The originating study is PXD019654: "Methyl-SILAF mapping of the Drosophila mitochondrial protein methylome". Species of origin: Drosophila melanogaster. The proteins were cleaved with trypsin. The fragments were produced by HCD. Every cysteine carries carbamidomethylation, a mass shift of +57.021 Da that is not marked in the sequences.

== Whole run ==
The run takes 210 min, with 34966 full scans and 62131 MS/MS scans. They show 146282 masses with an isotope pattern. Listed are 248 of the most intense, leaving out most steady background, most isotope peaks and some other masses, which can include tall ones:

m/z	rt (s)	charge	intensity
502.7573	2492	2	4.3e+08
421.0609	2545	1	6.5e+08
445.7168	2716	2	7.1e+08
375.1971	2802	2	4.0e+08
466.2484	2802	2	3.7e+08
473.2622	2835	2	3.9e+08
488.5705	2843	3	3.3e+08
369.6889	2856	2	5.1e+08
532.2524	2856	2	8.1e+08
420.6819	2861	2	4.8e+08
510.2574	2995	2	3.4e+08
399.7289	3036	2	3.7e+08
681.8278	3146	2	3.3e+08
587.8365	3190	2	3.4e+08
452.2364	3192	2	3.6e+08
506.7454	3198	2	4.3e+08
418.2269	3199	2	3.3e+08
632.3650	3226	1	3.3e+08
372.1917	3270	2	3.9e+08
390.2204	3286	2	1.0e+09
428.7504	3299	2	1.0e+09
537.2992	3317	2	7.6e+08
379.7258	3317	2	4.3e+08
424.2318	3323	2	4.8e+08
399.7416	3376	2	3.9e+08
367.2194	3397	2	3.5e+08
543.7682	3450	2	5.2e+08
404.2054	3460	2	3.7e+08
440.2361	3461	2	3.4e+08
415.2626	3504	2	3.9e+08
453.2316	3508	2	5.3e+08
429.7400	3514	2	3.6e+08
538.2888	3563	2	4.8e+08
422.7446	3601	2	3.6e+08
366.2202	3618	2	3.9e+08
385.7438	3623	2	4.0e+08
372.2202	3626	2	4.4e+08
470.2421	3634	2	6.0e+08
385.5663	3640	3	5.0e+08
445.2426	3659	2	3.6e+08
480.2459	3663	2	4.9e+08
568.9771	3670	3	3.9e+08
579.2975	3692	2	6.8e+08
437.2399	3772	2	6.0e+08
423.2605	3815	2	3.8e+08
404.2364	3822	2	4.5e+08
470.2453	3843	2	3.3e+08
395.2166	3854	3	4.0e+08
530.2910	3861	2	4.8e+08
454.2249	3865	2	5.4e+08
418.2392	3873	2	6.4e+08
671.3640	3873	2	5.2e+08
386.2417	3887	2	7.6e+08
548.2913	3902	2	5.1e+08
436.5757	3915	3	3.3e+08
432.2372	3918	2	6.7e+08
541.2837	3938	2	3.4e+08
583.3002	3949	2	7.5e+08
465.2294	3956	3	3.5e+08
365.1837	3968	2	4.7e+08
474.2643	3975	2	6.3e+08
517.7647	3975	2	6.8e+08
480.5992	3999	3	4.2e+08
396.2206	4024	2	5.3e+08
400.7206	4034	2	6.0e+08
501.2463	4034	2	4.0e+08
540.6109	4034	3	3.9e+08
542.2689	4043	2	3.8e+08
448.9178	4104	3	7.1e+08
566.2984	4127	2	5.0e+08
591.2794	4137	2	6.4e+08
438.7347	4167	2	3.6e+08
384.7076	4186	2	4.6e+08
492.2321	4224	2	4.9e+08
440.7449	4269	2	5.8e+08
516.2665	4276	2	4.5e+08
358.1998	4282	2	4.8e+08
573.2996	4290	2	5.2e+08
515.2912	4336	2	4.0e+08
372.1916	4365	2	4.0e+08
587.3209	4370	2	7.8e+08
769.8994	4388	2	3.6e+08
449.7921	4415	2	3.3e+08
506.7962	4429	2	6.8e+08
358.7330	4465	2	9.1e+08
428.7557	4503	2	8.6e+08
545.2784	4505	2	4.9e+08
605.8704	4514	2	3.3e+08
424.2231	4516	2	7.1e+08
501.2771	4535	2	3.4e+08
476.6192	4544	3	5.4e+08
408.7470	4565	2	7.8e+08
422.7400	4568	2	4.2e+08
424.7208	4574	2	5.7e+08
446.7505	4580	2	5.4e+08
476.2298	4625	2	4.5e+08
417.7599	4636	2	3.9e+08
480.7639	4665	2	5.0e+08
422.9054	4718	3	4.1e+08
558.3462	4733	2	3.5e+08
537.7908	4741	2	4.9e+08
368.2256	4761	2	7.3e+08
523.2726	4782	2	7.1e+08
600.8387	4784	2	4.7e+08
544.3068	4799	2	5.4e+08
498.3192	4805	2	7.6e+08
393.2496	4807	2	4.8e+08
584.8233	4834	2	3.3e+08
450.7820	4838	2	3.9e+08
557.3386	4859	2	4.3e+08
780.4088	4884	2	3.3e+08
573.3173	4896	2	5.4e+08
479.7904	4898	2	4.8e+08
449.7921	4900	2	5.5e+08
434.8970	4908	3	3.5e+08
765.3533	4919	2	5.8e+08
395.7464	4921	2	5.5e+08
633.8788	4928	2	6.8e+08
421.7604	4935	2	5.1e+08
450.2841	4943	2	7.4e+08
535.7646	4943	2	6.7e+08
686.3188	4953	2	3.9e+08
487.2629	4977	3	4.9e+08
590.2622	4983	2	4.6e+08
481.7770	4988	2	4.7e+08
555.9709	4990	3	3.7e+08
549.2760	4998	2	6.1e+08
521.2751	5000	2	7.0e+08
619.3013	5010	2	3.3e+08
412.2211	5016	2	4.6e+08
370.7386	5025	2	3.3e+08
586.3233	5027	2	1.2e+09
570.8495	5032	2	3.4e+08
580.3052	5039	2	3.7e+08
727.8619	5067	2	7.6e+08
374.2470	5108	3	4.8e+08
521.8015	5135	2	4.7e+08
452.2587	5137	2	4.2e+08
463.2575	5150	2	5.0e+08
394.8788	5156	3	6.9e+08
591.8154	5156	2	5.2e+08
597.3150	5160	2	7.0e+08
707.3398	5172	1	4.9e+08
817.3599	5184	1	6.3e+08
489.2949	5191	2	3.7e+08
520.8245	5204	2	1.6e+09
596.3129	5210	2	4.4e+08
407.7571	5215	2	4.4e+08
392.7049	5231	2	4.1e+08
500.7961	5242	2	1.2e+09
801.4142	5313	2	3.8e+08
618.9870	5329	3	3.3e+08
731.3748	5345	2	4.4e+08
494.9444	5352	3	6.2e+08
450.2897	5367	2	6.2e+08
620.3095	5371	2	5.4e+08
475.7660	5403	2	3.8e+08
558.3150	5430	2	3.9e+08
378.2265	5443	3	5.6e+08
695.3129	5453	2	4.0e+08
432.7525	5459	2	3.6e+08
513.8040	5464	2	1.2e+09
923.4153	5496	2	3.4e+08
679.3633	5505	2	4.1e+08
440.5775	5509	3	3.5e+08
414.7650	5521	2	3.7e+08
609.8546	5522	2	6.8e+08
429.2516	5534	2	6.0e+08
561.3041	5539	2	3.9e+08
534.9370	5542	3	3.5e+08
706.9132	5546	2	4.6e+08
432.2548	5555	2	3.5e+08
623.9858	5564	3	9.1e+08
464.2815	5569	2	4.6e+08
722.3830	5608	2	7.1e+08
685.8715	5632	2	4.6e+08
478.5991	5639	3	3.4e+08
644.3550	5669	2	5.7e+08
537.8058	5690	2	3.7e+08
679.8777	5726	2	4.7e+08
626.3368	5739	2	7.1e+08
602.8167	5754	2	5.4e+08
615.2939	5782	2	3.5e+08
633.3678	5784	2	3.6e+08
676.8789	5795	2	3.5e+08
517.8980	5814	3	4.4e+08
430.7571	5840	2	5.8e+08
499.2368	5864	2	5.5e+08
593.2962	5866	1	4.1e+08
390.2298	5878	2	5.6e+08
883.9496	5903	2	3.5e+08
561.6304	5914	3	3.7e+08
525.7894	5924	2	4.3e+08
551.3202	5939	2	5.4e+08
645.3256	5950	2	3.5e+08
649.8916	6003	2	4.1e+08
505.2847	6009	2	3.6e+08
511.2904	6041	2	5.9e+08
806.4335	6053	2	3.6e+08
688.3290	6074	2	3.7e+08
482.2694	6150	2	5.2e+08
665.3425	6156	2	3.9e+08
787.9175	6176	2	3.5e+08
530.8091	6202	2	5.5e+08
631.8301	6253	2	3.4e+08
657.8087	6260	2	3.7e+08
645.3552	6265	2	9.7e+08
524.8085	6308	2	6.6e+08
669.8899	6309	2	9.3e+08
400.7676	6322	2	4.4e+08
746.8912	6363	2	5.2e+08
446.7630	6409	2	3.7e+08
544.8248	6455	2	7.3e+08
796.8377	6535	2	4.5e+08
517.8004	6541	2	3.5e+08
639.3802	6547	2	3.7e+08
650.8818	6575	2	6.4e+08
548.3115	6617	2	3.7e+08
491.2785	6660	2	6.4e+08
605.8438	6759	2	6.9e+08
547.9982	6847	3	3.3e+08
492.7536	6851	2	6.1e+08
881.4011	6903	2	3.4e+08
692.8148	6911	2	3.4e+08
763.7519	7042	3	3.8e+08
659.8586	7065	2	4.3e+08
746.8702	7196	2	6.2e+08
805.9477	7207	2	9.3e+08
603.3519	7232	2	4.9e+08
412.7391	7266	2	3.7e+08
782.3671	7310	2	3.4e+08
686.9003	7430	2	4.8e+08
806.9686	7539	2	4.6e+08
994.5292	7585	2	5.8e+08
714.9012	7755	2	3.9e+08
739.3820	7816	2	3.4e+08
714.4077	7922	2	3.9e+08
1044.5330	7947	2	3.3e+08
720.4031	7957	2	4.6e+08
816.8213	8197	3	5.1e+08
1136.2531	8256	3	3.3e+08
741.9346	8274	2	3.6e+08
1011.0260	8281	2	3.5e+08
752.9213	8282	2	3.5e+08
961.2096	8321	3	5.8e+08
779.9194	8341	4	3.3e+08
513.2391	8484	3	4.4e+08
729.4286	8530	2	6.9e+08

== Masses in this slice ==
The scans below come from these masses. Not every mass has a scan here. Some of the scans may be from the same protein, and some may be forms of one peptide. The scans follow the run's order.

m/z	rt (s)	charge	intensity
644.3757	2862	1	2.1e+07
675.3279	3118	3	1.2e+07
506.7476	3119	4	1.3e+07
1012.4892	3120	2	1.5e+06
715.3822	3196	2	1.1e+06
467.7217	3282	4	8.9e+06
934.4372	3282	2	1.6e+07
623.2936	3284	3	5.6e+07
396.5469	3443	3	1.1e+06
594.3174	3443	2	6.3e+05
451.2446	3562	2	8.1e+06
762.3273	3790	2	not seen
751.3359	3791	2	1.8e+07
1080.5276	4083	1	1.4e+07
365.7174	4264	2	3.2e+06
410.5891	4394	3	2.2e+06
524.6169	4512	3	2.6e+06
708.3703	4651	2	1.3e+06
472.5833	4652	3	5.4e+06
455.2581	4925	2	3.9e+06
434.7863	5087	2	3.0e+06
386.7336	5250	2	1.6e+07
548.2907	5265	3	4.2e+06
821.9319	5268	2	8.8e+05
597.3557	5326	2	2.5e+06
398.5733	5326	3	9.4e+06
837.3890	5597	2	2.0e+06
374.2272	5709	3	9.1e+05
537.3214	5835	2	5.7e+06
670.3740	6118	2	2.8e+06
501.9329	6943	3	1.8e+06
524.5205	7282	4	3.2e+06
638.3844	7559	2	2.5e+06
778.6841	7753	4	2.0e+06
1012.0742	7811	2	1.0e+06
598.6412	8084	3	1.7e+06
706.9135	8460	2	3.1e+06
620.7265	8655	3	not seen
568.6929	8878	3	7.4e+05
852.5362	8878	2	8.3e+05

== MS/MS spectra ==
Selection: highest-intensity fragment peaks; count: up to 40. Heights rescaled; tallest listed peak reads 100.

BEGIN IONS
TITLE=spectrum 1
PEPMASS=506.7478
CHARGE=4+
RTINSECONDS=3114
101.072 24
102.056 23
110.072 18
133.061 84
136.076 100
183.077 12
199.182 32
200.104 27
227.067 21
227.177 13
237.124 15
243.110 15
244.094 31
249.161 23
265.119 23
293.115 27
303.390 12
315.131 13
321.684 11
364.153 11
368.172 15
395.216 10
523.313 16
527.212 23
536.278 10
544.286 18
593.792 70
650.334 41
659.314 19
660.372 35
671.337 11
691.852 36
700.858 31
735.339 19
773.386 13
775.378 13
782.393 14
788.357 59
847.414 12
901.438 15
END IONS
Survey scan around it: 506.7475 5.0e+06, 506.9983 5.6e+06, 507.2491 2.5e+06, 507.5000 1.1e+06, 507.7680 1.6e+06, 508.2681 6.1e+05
Candidate peptides:
1. RTHKHPAQDDLTYEAQN [firm, 99%]
Marked peaks: 133.061 y1; 395.216 b3; 523.313 b4; 660.372 b5; 536.278 b9^2; 593.792 b10^2; 650.334 b11^2; 700.858 b12^2; 782.393 b13^2; 243.110 y2-H2O; 244.094 y2-NH3; 315.131 y3-NH3; 321.684 b5-H2O^2; 691.852 b12-H2O^2; 773.386 b13-H2O^2; 200.104 int AQ; 237.124 int TY-CO; 265.119 int TY; 293.115 int YE; 364.153 int YEA; 527.212 int PAQDD; 101.072 imm Q; 102.056 imm E; 110.072 imm H; 136.076 imm Y

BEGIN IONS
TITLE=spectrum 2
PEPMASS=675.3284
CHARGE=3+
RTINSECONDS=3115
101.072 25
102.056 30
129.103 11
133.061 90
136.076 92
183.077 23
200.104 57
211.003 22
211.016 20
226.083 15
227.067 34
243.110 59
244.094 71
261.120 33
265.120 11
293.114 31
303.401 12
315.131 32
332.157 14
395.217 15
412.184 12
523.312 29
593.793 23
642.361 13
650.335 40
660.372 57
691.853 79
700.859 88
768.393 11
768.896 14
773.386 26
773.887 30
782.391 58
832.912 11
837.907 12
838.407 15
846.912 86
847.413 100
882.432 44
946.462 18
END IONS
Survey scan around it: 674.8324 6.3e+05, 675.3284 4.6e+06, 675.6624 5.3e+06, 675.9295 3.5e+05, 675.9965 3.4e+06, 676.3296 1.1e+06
The same neutral mass as scan 1, at another charge and at about the same time. The peaks in common include scan 1's b3, b4, b5, b10^2, b11^2, b12^2, b13^2 and y1.
Candidate peptides:
1. RTHKHPAQDDLTYEAQN [firm, 99%]
Marked peaks: 133.061 y1; 261.120 y2; 332.157 y3; 395.217 b3; 523.312 b4; 660.372 b5; 593.793 b10^2; 650.335 b11^2; 700.859 b12^2; 782.391 b13^2; 846.912 b14^2; 882.432 b15^2; 946.462 b16^2; 243.110 y2-H2O; 244.094 y2-NH3; 315.131 y3-NH3; 642.361 b5-H2O; 691.853 b12-H2O^2; 773.386 b13-H2O^2; 837.907 b14-H2O^2; 200.104 int AQ; 265.120 int TY; 293.114 int YE; 412.184 int PAQD; 101.072 imm Q; 102.056 imm E; 136.076 imm Y; 773.887 b13-H2O^2 13C; 838.407 b14-H2O^2 13C; 847.413 b14^2 13C

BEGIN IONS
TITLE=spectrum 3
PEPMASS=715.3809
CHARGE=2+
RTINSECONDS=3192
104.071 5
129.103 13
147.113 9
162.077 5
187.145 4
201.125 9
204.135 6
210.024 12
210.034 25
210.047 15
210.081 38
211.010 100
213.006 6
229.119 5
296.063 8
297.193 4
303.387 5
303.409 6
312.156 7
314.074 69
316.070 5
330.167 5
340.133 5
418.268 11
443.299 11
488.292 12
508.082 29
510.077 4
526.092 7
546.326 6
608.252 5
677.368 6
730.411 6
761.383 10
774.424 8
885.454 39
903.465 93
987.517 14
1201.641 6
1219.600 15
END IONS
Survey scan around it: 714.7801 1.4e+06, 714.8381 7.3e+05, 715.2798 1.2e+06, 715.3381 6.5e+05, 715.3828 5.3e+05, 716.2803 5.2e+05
Candidate peptides:
1. EVTIEQTGEPAKK [good, 90%]
Marked peaks: 147.113 y1; 443.299 y4; 730.411 y7; 987.517 y9; 1201.641 y11; 229.119 b2; 330.167 b3; 129.103 y1-H2O; 312.156 b3-H2O; 201.125 a2

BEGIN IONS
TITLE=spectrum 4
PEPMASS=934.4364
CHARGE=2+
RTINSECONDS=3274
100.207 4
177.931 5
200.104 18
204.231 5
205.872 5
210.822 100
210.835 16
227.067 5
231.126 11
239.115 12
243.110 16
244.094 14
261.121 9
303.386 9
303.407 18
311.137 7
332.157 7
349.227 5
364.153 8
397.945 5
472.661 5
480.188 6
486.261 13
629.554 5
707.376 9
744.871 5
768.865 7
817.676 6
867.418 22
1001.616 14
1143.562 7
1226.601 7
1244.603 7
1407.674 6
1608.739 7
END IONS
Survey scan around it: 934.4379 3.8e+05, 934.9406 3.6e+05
Relative to scan 2, this peptide measures about 156.11 Da lighter. The peaks in common include that scan's y2 and y3. Shifted by that mass, divided by the ion's charge: scan 2's b3 to 239.115 (b2 here), b14^2 to 768.865 (b13^2 here).
Candidate peptides:
1. THKHPAQDDLTYEAQN [good, 90%]
Marked peaks: 261.121 y2; 332.157 y3; 239.115 b2; 1143.562 b10; 1244.603 b11; 1407.674 b12; 768.865 b13^2; 243.110 y2-H2O; 244.094 y2-NH3; 486.261 b4-H2O; 1226.601 b11-H2O; 364.153 int YEA

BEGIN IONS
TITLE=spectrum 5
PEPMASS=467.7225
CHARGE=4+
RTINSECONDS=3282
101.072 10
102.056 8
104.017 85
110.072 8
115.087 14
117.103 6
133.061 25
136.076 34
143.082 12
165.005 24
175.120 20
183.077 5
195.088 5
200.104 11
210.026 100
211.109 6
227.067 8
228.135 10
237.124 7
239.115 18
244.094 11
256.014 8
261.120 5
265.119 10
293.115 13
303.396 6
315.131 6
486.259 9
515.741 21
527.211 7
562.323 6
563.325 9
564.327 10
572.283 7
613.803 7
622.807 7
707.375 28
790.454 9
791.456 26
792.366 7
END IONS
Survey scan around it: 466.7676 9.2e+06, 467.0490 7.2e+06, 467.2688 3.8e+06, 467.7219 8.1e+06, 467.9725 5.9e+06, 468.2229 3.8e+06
Relative to scan 1, this peptide measures about 156.10 Da lighter. The peaks in common include that scan's y1. Moved by the same mass, divided by the ion's charge: that scan's b3 to 239.115 (b2 here), b10^2 to 515.741 (b9^2 here), b11^2 to 572.283 (b10^2 here), b12^2 to 622.807 (b11^2 here).
Candidate peptides:
1. THKHPAQDDLTYEAQN [good, 90%]
Marked peaks: 133.061 y1; 261.120 y2; 239.115 b2; 515.741 b9^2; 572.283 b10^2; 622.807 b11^2; 244.094 y2-NH3; 315.131 y3-NH3; 486.259 b4-H2O; 613.803 b11-H2O^2; 527.211 int PAQDD; 101.072 imm Q; 102.056 imm E; 110.072 imm H; 136.076 imm Y

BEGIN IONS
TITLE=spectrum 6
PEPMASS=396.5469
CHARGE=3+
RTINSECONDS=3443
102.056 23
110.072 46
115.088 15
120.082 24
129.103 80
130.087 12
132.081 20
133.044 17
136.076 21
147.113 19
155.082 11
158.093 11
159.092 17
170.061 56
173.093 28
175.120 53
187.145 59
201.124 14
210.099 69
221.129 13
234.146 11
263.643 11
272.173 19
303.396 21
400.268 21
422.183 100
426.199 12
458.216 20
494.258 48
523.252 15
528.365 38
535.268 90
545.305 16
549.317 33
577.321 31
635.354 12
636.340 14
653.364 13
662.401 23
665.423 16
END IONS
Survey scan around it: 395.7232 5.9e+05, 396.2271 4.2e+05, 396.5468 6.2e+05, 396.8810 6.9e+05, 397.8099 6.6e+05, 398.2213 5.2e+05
Candidate peptides:
1. QKGEPLISCR [good, 90%]
Marked peaks: 175.120 y1; 422.183 y3; 535.268 y4; 653.364 b6; 158.093 y1-NH3; 426.199 b4-NH3; 523.252 b5-NH3; 635.354 b6-H2O; 636.340 b6-NH3; 102.056 imm E; 133.044 imm C(cam)

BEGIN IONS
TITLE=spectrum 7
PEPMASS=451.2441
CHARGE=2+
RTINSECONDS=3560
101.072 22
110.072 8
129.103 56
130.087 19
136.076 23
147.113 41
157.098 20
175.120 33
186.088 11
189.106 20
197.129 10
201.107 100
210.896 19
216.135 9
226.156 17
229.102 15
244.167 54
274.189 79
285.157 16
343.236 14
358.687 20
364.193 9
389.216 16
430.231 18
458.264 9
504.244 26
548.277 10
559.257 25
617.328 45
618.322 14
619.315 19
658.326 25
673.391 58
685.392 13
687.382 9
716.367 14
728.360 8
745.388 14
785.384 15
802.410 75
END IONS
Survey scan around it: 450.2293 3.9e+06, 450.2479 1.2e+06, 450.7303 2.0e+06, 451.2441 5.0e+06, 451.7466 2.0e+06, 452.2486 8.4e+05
Candidate peptides:
1. VGQLDDVR [firm, 99%]
Marked peaks: 175.120 y1; 274.189 y2; 389.216 y3; 504.244 y4; 617.328 y5; 745.388 y6; 802.410 y7; 157.098 b2; 285.157 b3; 728.360 y6-NH3; 364.193 y6-H2O^2; 785.384 y7-NH3; 129.103 a2; 186.088 int GQ; 101.072 imm Q

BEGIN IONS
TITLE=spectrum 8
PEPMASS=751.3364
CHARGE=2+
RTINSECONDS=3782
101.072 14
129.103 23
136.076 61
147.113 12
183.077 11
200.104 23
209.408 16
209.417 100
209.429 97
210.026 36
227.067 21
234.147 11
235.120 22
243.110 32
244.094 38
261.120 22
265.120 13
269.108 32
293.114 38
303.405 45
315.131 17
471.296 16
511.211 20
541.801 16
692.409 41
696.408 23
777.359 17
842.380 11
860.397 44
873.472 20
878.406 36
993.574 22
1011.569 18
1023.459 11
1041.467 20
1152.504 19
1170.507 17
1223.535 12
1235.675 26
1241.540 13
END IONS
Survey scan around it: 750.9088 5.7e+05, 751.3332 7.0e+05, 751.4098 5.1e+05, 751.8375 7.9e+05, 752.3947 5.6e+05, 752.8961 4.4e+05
Relative to scan 4, the neutral mass is about 366.20 Da lighter. The peaks in common include scan 4's y2. Shifted by that mass: scan 4's b10 to 777.359 (b7 here), b11 to 878.406 (b8 here), b12 to 1041.467 (b9 here).
Candidate peptides:
1. HPAQDDLTYEAQN [firm, 99%]
Marked peaks: 261.120 y2; 235.120 b2; 777.359 b7; 878.406 b8; 1041.467 b9; 1170.507 b10; 1241.540 b11; 243.110 y2-H2O; 244.094 y2-NH3; 315.131 y3-NH3; 860.397 b8-H2O; 1023.459 b9-H2O; 1152.504 b10-H2O; 1223.535 b11-H2O; 101.072 imm Q; 136.076 imm Y

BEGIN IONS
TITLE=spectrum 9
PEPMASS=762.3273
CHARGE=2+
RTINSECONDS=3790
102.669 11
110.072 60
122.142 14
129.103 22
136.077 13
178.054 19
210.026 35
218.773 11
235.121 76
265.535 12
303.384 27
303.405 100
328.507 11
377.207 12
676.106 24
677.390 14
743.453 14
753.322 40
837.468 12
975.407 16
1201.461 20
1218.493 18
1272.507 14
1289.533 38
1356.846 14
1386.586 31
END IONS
Candidate peptides: no peptide assigned

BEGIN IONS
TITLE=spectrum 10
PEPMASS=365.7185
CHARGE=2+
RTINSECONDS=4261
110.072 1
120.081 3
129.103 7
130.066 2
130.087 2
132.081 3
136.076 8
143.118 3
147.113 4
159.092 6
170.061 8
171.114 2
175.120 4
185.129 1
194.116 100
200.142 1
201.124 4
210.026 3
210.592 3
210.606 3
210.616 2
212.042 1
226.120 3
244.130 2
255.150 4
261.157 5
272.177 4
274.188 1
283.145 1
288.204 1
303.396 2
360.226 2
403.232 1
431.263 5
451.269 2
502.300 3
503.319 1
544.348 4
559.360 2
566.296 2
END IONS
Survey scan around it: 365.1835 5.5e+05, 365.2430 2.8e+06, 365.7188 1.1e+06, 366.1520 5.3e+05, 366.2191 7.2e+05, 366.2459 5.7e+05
Candidate peptides:
1. WLGGLGK [fair, 75%]
Marked peaks: 147.113 y1; 431.263 y5; 544.348 y6; 129.103 y1-H2O; 130.087 y1-NH3; 272.177 a2; 159.092 imm W

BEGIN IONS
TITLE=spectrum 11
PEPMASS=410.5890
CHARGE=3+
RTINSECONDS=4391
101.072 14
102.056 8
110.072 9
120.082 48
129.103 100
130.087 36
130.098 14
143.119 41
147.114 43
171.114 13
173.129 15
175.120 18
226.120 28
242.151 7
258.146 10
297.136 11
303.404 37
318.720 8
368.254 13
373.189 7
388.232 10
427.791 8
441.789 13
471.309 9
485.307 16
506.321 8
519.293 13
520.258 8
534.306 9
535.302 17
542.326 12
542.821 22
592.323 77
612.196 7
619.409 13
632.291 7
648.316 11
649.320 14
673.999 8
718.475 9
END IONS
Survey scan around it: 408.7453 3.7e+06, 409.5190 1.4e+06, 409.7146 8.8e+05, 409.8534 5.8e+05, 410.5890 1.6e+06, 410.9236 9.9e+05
Candidate peptides:
1. RRPLIVFSNK [firm, 99%]
Marked peaks: 147.114 y1; 318.720 b5^2; 368.254 b6^2; 441.789 b7^2; 485.307 b8^2; 542.326 b9^2; 129.103 y1-H2O; 130.087 y1-NH3; 506.321 b4-NH3; 619.409 b5-NH3; 718.475 b6-NH3; 120.082 imm F

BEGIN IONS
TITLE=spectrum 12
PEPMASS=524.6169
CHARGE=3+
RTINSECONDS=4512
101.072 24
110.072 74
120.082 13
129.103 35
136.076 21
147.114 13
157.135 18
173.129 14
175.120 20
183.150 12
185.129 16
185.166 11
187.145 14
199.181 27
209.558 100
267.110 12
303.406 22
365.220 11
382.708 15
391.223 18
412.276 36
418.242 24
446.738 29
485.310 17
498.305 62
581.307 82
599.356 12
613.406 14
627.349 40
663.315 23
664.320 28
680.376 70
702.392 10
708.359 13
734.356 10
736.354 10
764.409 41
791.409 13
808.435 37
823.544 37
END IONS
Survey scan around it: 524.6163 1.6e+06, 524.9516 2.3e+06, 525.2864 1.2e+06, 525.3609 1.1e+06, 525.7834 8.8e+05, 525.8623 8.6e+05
Candidate peptides:
1. RLLDEHQVYSVGR [firm, 99%]
Marked peaks: 175.120 y1; 418.242 y4; 581.307 y5; 680.376 y6; 808.435 y7; 498.305 b4; 627.349 b5; 764.409 b6; 382.708 b6^2; 446.738 b7^2; 791.409 y7-NH3; 599.356 a5; 267.110 int EH; 101.072 imm Q; 110.072 imm H; 136.076 imm Y

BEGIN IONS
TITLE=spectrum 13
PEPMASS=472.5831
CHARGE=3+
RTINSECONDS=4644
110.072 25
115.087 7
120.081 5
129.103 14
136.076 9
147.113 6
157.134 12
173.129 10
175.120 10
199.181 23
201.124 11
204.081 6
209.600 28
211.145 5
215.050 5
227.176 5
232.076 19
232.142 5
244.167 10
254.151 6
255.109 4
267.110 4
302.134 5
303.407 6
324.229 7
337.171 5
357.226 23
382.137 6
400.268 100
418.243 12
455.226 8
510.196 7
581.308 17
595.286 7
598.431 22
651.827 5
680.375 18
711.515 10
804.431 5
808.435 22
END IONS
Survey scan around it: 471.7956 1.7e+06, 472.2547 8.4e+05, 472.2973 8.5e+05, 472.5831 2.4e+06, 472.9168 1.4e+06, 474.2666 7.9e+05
Against scan 12, the neutral mass is about 156.10 Da lighter. Recurring here: that scan's y1, y4, y5, y6 and y7.
Candidate peptides:
1. LLDEHQVYSVGR [firm, 99%]
Marked peaks: 175.120 y1; 232.142 y2; 418.243 y4; 581.308 y5; 680.375 y6; 808.435 y7; 595.286 y10^2; 651.827 y11^2; 227.176 b2; 199.181 a2; 382.137 int DEH; 510.196 int DEHQ; 110.072 imm H; 136.076 imm Y

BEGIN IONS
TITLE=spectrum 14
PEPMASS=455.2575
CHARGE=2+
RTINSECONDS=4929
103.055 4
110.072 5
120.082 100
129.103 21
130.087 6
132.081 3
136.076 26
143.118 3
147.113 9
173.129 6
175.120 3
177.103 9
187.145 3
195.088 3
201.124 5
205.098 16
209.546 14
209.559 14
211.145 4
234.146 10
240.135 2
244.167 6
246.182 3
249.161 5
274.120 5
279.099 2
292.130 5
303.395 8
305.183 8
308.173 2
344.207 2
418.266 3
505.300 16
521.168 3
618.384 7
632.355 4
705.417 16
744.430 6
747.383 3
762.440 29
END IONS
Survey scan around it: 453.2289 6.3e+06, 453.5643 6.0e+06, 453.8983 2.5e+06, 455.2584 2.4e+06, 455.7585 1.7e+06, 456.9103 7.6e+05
Candidate peptides:
1. FGSLSLASK [firm, 99%]
Marked peaks: 147.113 y1; 234.146 y2; 305.183 y3; 418.266 y4; 505.300 y5; 618.384 y6; 705.417 y7; 762.440 y8; 205.098 b2; 292.130 b3; 129.103 y1-H2O; 130.087 y1-NH3; 201.124 y4-NH3^2; 344.207 y7-H2O^2; 744.430 y8-H2O; 274.120 b3-H2O; 177.103 a2; 120.082 imm F

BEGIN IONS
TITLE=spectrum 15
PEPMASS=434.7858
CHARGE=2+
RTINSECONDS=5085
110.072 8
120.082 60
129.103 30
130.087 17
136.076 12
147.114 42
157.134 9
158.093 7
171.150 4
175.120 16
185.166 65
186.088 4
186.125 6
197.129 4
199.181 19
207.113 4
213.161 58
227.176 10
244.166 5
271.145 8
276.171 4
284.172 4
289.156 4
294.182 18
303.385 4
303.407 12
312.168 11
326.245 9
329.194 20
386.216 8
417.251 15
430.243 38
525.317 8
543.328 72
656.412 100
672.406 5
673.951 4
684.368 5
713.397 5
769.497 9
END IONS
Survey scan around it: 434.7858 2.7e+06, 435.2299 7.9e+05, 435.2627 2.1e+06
Candidate peptides:
1. VLILTPGR [firm, 99%]
Marked peaks: 175.120 y1; 329.194 y3; 430.243 y4; 543.328 y5; 656.412 y6; 769.497 y7; 213.161 b2; 326.245 b3; 158.093 y1-NH3; 312.168 y3-NH3; 207.113 y4-NH3^2; 525.317 y5-H2O; 185.166 a2; 199.181 int LI-CO; 227.176 int LI

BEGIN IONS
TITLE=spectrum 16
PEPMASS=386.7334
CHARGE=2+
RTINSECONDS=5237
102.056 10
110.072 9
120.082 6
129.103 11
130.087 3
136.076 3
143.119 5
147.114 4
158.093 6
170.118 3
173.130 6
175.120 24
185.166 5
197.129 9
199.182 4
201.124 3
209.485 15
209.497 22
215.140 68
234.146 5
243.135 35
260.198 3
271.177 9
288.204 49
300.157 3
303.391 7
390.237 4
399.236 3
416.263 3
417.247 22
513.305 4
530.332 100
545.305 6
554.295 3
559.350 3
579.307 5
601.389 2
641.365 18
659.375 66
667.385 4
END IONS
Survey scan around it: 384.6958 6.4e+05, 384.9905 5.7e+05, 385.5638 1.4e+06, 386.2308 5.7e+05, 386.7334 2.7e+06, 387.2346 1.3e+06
Candidate peptides:
1. ELLAQAK [speculative, 25%]
2. LELAQAK [speculative, 5%]
The peaks leave doubt about the order of one residue pair.
Marked peaks (best match): 147.114 y1; 417.247 y4; 530.332 y5; 243.135 b2; 129.103 y1-H2O; 130.087 y1-NH3; 201.124 y2-NH3; 399.236 y4-H2O; 513.305 y5-NH3; 102.056 a1; 215.140 a2

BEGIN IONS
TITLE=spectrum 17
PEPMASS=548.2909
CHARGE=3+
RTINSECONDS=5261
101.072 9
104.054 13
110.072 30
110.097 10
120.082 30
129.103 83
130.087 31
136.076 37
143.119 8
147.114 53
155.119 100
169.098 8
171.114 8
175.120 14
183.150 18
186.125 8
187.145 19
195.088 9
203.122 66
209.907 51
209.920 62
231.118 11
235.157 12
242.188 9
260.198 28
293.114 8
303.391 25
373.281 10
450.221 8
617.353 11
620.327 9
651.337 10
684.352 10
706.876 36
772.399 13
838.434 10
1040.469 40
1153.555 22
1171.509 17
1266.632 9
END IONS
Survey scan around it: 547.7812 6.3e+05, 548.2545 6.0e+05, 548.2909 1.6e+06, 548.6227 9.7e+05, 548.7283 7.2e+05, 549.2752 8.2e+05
Candidate peptides:
1. VMGERPIQDEDILK [good, 90%]
Marked peaks: 147.114 y1; 260.198 y2; 373.281 y3; 187.145 y3^2; 617.353 y5; 706.876 y12^2; 772.399 y13^2; 231.118 b2; 129.103 y1-H2O; 130.087 y1-NH3; 242.188 y2-H2O; 203.122 a2; 101.072 imm Q; 104.054 imm M

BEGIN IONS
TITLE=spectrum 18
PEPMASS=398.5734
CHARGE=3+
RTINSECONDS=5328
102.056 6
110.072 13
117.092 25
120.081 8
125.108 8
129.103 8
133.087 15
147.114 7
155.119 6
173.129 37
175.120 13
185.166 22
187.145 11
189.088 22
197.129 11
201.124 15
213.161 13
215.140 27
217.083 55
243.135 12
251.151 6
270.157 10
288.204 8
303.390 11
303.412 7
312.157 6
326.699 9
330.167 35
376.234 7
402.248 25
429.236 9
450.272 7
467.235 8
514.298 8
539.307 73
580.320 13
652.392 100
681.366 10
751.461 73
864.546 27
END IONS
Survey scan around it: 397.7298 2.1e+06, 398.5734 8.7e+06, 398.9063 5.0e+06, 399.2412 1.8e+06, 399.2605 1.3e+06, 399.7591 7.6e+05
Candidate peptides:
1. LSEIVLHNLR [firm, 99%]
Marked peaks: 175.120 y1; 288.204 y2; 402.248 y3; 539.307 y4; 270.157 y4^2; 652.392 y5; 326.699 y5^2; 751.461 y6; 376.234 y6^2; 864.546 y7; 201.124 b2; 330.167 b3; 312.157 b3-H2O; 173.129 a2; 185.166 int IV-CO; 189.088 int SE-CO; 213.161 int IV; 215.140 int EI-CO; 217.083 int SE; 243.135 int EI; 251.151 int LH; 429.236 int SEIV; 102.056 imm E; 110.072 imm H

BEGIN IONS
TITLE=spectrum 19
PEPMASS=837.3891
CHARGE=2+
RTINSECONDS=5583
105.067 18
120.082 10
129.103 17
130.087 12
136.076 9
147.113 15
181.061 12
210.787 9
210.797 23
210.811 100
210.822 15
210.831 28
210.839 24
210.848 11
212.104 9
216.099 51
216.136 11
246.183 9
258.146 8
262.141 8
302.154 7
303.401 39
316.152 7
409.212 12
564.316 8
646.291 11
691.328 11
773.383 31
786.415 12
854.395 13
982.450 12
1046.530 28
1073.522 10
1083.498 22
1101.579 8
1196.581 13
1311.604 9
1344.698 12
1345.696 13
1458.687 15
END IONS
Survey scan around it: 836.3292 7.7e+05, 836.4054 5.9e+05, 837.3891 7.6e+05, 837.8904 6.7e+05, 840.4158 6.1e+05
Candidate peptides:
1. SQFDLTQYEQTDAK [firm, 98%]
Marked peaks: 147.113 y1; 691.328 y6; 854.395 y7; 982.450 y8; 1083.498 y9; 1196.581 y10; 1311.604 y11; 1458.687 y12; 216.099 b2; 129.103 y1-H2O; 130.087 y1-NH3; 316.152 y3-NH3; 120.082 imm F; 136.076 imm Y

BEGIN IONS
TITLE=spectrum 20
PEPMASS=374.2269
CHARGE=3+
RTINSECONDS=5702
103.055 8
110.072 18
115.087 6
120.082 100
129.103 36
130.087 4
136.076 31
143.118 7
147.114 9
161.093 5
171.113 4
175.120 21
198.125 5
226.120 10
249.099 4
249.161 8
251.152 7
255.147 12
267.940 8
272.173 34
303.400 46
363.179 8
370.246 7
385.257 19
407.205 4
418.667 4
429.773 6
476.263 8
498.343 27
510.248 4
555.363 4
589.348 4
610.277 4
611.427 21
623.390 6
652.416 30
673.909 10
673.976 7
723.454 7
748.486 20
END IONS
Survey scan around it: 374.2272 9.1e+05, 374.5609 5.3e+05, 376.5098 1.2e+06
Candidate peptides:
1. FPQHLLLPR [firm, 99%]
Marked peaks: 175.120 y1; 272.173 y2; 385.257 y3; 498.343 y4; 611.427 y5; 748.486 y6; 510.248 b4; 255.147 y2-NH3; 198.125 int PQ-CO; 226.120 int PQ; 251.152 int HL; 363.179 int PQH; 476.263 int PQHL; 589.348 int PQHLL; 110.072 imm H; 120.082 imm F

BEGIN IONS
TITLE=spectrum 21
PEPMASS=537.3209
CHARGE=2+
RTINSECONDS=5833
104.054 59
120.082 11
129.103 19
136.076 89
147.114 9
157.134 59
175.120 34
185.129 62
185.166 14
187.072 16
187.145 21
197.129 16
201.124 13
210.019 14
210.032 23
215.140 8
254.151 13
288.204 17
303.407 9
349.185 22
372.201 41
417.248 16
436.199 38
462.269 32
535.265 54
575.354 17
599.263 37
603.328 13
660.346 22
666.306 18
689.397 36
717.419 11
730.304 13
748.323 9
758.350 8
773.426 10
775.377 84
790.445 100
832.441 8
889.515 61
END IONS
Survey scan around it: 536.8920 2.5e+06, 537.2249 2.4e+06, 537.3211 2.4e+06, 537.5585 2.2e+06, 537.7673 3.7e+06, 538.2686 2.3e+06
Candidate peptides:
1. ALVTNLISSR [firm, 99%]
Marked peaks: 175.120 y1; 349.185 y3; 462.269 y4; 575.354 y5; 689.397 y6; 790.445 y7; 889.515 y8; 185.129 b2; 157.134 a2
Further peaks fit a co-eluting peptide: EGIDGWEIR/2 at m/z 537.77, with 187.072 b2; 288.204 y2; 417.248 y3; 603.328 y4; 660.346 y5; 775.377 y6

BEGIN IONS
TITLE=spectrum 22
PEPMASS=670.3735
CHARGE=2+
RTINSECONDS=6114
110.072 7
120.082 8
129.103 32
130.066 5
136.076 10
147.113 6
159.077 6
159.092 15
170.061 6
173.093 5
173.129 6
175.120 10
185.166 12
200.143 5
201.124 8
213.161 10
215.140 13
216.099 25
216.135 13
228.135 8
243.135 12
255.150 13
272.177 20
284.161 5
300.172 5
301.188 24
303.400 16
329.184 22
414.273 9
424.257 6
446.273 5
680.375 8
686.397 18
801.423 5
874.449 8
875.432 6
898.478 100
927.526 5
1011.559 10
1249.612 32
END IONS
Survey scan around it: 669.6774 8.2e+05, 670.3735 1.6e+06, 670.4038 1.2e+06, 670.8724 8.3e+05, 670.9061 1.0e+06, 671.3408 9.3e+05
Candidate peptides:
1. TGGLLPDVNANIR [firm, 99%]
Marked peaks: 175.120 y1; 686.397 y6; 801.423 y7; 898.478 y8; 1011.559 y9; 159.077 b2; 216.099 b3; 329.184 b4; 424.257 b5-H2O; 301.188 a4; 228.135 int GGL

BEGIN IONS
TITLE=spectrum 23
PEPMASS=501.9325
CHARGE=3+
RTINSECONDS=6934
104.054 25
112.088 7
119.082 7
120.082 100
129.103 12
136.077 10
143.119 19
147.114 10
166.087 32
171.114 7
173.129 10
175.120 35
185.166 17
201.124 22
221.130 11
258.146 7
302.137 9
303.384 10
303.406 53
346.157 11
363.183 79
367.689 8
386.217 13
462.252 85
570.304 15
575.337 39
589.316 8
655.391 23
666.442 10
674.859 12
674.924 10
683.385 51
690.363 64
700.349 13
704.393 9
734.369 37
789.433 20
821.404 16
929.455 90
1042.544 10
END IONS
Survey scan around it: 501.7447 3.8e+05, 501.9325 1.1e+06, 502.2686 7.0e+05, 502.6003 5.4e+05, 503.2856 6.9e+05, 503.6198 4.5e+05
Candidate peptides:
1. TQRPSLMDIVGMR [firm, 99%]
Marked peaks: 175.120 y1; 363.183 y3; 462.252 y4; 575.337 y5; 690.363 y6; 821.404 y7; 386.217 b3; 570.304 b5; 683.385 b6; 929.455 b8; 1042.544 b9; 346.157 y3-NH3; 655.391 a6; 173.129 int SL-CO; 201.124 int SL; 104.054 imm M; 112.088 imm R-NH3

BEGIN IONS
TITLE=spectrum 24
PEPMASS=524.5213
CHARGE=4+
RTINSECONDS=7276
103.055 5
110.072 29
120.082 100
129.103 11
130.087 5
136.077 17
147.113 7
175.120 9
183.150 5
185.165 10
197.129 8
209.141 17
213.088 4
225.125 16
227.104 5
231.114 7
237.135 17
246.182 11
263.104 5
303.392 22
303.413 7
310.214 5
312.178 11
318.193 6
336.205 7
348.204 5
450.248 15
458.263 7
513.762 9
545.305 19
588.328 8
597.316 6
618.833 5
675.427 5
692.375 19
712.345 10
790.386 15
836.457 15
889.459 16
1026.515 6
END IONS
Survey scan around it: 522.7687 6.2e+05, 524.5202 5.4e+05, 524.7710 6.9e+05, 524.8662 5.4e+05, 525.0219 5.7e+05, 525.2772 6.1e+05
Candidate peptides:
1. HVVNFDFPLHVSDYIHR [firm, 99%]
Marked peaks: 175.120 y1; 312.178 y2; 588.328 y4; 790.386 y6; 889.459 y7; 1026.515 y8; 513.762 y8^2; 618.833 y10^2; 237.135 b2; 336.205 b3; 450.248 b4; 597.316 b5; 712.345 b6; 318.193 b3-H2O; 209.141 a2; 263.104 int FD; 348.204 int PLH; 110.072 imm H; 120.082 imm F; 136.077 imm Y

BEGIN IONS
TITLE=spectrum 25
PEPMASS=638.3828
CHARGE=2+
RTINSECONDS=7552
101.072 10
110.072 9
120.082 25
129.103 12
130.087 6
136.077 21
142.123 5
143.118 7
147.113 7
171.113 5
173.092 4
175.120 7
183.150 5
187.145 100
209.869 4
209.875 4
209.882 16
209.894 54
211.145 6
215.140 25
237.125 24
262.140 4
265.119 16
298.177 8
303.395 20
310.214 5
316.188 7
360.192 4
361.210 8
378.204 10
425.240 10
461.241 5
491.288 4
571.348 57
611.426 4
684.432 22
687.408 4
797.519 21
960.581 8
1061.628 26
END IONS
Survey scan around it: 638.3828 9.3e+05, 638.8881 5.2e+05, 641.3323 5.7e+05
Candidate peptides:
1. TITYLLPIVDK [firm, 99%]
Marked peaks: 147.113 y1; 262.140 y2; 361.210 y3; 571.348 y5; 684.432 y6; 797.519 y7; 960.581 y8; 1061.628 y9; 215.140 b2; 316.188 b3; 129.103 y1-H2O; 130.087 y1-NH3; 298.177 b3-H2O; 461.241 b4-H2O; 687.408 b6-H2O; 187.145 a2; 183.150 int LP-CO; 211.145 int LP; 237.125 int TY-CO; 265.119 int TY; 310.214 int PIV; 360.192 int ITY-H2O; 378.204 int ITY; 425.240 int PIVD; 491.288 int ITYL; 136.077 imm Y

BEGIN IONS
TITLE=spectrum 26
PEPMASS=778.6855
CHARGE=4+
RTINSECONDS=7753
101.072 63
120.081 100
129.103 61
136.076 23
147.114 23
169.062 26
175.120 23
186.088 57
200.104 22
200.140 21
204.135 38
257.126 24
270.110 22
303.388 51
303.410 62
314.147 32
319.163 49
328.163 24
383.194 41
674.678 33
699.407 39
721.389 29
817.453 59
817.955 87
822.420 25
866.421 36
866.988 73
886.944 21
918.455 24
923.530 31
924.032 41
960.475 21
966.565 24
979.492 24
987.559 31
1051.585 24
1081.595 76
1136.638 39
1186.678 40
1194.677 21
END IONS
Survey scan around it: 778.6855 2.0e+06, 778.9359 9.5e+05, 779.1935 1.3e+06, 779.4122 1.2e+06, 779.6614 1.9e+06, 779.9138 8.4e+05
Candidate peptides:
1. GQQAQQVVGIQQLVGENGRFPQHLLLPR picked at isotope +1 [good, 90%]
Marked peaks: 175.120 y1; 817.453 y14^2; 866.988 y15^2; 923.530 y16^2; 987.559 y17^2; 1051.585 y18^2; 1136.638 y20^2; 186.088 b2; 314.147 b3; 169.062 b2-NH3; 822.420 b8-NH3; 328.163 int QQA; 101.072 imm Q; 120.081 imm F; 817.955 y14^2 13C; 924.032 y16^2 13C

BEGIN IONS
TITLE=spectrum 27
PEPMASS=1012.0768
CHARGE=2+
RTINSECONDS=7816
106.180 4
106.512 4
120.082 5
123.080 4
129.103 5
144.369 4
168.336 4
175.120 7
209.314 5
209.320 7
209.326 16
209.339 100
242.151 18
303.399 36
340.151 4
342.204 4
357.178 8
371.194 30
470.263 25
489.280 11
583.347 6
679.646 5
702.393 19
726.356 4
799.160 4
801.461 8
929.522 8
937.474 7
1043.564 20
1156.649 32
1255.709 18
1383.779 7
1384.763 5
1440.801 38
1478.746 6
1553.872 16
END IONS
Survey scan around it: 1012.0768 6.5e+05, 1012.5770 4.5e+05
Candidate peptides:
1. IQEVIGQVLNQVNVNSLR [firm, 99%]
Marked peaks: 175.120 y1; 489.280 y4; 702.393 y6; 801.461 y7; 929.522 y8; 1043.564 y9; 1156.649 y10; 1255.709 y11; 1383.779 y12; 1440.801 y13; 1553.872 y14; 242.151 b2; 371.194 b3; 470.263 b4; 583.347 b5; 342.204 int EVI; 357.178 int QEV

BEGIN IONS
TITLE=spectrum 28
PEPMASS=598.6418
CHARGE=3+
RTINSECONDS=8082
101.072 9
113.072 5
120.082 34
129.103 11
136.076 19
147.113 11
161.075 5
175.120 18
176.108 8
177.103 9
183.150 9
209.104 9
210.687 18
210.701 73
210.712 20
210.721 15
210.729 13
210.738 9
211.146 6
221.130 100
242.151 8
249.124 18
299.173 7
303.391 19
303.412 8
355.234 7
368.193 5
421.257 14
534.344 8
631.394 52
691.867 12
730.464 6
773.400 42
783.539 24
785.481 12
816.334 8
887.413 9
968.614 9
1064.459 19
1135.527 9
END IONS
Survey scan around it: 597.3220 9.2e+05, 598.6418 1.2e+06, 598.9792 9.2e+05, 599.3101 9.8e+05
Candidate peptides: not identified

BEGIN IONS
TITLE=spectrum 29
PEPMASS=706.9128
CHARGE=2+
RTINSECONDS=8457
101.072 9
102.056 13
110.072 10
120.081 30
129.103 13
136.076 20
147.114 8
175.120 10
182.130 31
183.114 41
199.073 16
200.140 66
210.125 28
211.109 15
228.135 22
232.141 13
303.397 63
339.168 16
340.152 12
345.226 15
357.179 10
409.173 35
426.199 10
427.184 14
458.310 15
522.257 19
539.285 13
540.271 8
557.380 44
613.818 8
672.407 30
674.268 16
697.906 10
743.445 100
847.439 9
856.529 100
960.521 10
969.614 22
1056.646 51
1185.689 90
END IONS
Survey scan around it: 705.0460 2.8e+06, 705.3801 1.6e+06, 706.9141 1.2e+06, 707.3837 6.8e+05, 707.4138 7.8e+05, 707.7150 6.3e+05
Candidate peptides:
1. QVESLIADVLLGR [firm, 99%]
Marked peaks: 175.120 y1; 232.141 y2; 345.226 y3; 458.310 y4; 557.380 y5; 672.407 y6; 743.445 y7; 856.529 y8; 969.614 y9; 1056.646 y10; 1185.689 y11; 228.135 b2; 357.179 b3; 210.125 b2-H2O; 211.109 b2-NH3; 339.168 b3-H2O; 340.152 b3-NH3; 426.199 b4-H2O; 427.184 b4-NH3; 539.285 b5-H2O; 540.271 b5-NH3; 101.072 a1; 200.140 a2; 697.906 parent-H2O^2; 102.056 imm E

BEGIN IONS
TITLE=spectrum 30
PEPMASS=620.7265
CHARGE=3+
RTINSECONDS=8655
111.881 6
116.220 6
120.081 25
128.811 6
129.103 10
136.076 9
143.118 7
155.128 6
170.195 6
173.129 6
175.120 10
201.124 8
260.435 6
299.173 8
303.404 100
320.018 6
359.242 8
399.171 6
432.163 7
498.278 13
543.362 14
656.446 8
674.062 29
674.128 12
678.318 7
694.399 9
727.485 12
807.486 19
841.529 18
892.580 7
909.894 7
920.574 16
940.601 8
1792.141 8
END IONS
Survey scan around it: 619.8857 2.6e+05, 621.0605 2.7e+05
Candidate peptides:
1. RNINPVLLVNALALAIR [firm, 99%]
Marked peaks: 175.120 y1; 359.242 y3; 543.362 y5; 656.446 y6; 727.485 y7; 841.529 y8; 940.601 y9; 498.278 b4; 694.399 b6; 807.486 b7; 920.574 b8; 892.580 a8; 299.173 int NAL

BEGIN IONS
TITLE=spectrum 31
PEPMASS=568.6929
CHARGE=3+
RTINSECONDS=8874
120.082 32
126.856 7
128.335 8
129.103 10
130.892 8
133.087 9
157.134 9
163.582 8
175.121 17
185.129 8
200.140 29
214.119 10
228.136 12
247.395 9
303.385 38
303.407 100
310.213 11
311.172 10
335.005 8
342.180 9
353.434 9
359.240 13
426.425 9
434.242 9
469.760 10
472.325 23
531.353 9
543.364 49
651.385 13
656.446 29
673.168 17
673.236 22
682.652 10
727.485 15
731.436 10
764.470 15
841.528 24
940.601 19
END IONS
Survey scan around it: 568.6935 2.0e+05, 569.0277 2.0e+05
Compared with scan 30, this peptide measures about 156.10 Da lighter. Shared peaks include that scan's y1, y3, y5, y6, y7, y8 and y9. Moved by the same mass: scan 30's b4 to 342.180 (b3 here), b7 to 651.385 (b6 here), b8 to 764.470 (b7 here).
Candidate peptides:
1. NINPVLLVNALALAIR [firm, 99%]
Marked peaks: 175.121 y1; 359.240 y3; 472.325 y4; 543.364 y5; 656.446 y6; 727.485 y7; 841.528 y8; 940.601 y9; 228.136 b2; 342.180 b3; 651.385 b6; 764.470 b7; 200.140 a2; 157.134 int AL-CO; 185.129 int AL; 214.119 int VN; 310.213 int PVL; 311.172 int NPV

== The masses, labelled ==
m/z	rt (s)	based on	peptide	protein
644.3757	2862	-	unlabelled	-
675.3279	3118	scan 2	RTHKHPAQDDLTYEAQN	Tina-1
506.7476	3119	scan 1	RTHKHPAQDDLTYEAQN	Tina-1
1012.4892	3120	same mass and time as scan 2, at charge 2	RTHKHPAQDDLTYEAQN	Tina-1
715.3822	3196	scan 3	EVTIEQTGEPAKK	Hsp22
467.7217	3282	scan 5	THKHPAQDDLTYEAQN	Tina-1
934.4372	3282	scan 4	THKHPAQDDLTYEAQN	Tina-1
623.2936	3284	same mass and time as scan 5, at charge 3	THKHPAQDDLTYEAQN	Tina-1
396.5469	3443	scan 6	QKGEPLISCR	Dbp21E2
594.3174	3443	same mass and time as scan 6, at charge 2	QKGEPLISCR	Dbp21E2
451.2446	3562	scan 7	VGQLDDVR	Fbp1
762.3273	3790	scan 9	unlabelled	-
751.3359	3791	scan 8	HPAQDDLTYEAQN	Tina-1
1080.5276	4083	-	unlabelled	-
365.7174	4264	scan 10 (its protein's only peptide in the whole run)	WLGGLGK (uncertain)	kin17, if the peptide is right (rests on one peptide)
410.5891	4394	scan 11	RRPLIVFSNK	Dbp21E2
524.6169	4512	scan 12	RLLDEHQVYSVGR	Fbp1
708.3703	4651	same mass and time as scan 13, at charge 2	LLDEHQVYSVGR	Fbp1
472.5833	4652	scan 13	LLDEHQVYSVGR	Fbp1
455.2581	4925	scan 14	FGSLSLASK	Dbp21E2
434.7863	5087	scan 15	VLILTPGR	Dbp21E2
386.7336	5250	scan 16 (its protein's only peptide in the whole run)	ELLAQAK (only a guess)	EG:BACR37P7.8, if the peptide is right (rests on one peptide)
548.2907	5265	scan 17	VMGERPIQDEDILK	Fbp1
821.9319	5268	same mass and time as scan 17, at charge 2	VMGERPIQDEDILK	Fbp1
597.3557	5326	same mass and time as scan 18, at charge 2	LSEIVLHNLR	Fbp1
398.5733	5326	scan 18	LSEIVLHNLR	Fbp1
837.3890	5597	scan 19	SQFDLTQYEQTDAK	Dbp21E2
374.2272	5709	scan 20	FPQHLLLPR	Fbp1
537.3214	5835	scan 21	ALVTNLISSR	Dbp21E2
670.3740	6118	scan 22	TGGLLPDVNANIR	Dbp21E2
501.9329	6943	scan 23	TQRPSLMDIVGMR	Fbp1
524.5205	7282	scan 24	HVVNFDFPLHVSDYIHR	Dbp21E2
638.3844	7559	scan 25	TITYLLPIVDK	Dbp21E2
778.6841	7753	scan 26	GQQAQQVVGIQQLVGENGRFPQHLLLPR picked at isotope +1	Fbp1
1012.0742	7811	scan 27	IQEVIGQVLNQVNVNSLR	Fbp1
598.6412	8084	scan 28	unlabelled	-
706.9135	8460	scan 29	QVESLIADVLLGR	Fbp1
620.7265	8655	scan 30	RNINPVLLVNALALAIR	Fbp1
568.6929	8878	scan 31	NINPVLLVNALALAIR	Fbp1
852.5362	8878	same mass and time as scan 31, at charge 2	NINPVLLVNALALAIR	Fbp1

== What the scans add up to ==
- Scans 1, 2, 4, 5 and 8: 3 peptides of Troponin C-akin-1 protein (Tina-1, Q9W0Y1). These scans cover residues 151-167 of its 167 residues.
- Scans 6, 11, 14, 15, 19, 21, 22, 24 and 25: 9 peptides of DEAD box protein 21E2 (Dbp21E2, Q9VPT3). These scans cover residues 41-50, 52-74, 160-170, 187-194, 366-375, 437-453, 466-475 and 490-502 of its 536 residues.
- Scans 7, 12, 13, 17, 18, 20, 23, 26, 27, 29, 30 and 31: 12 peptides of Fat-body protein 1 (Fbp1, Q04691). These scans cover residues 93-105, 137-153, 191-203, 448-455, 533-546, 614-623, 686-703, 711-723 and 927-954 of its 1029 residues.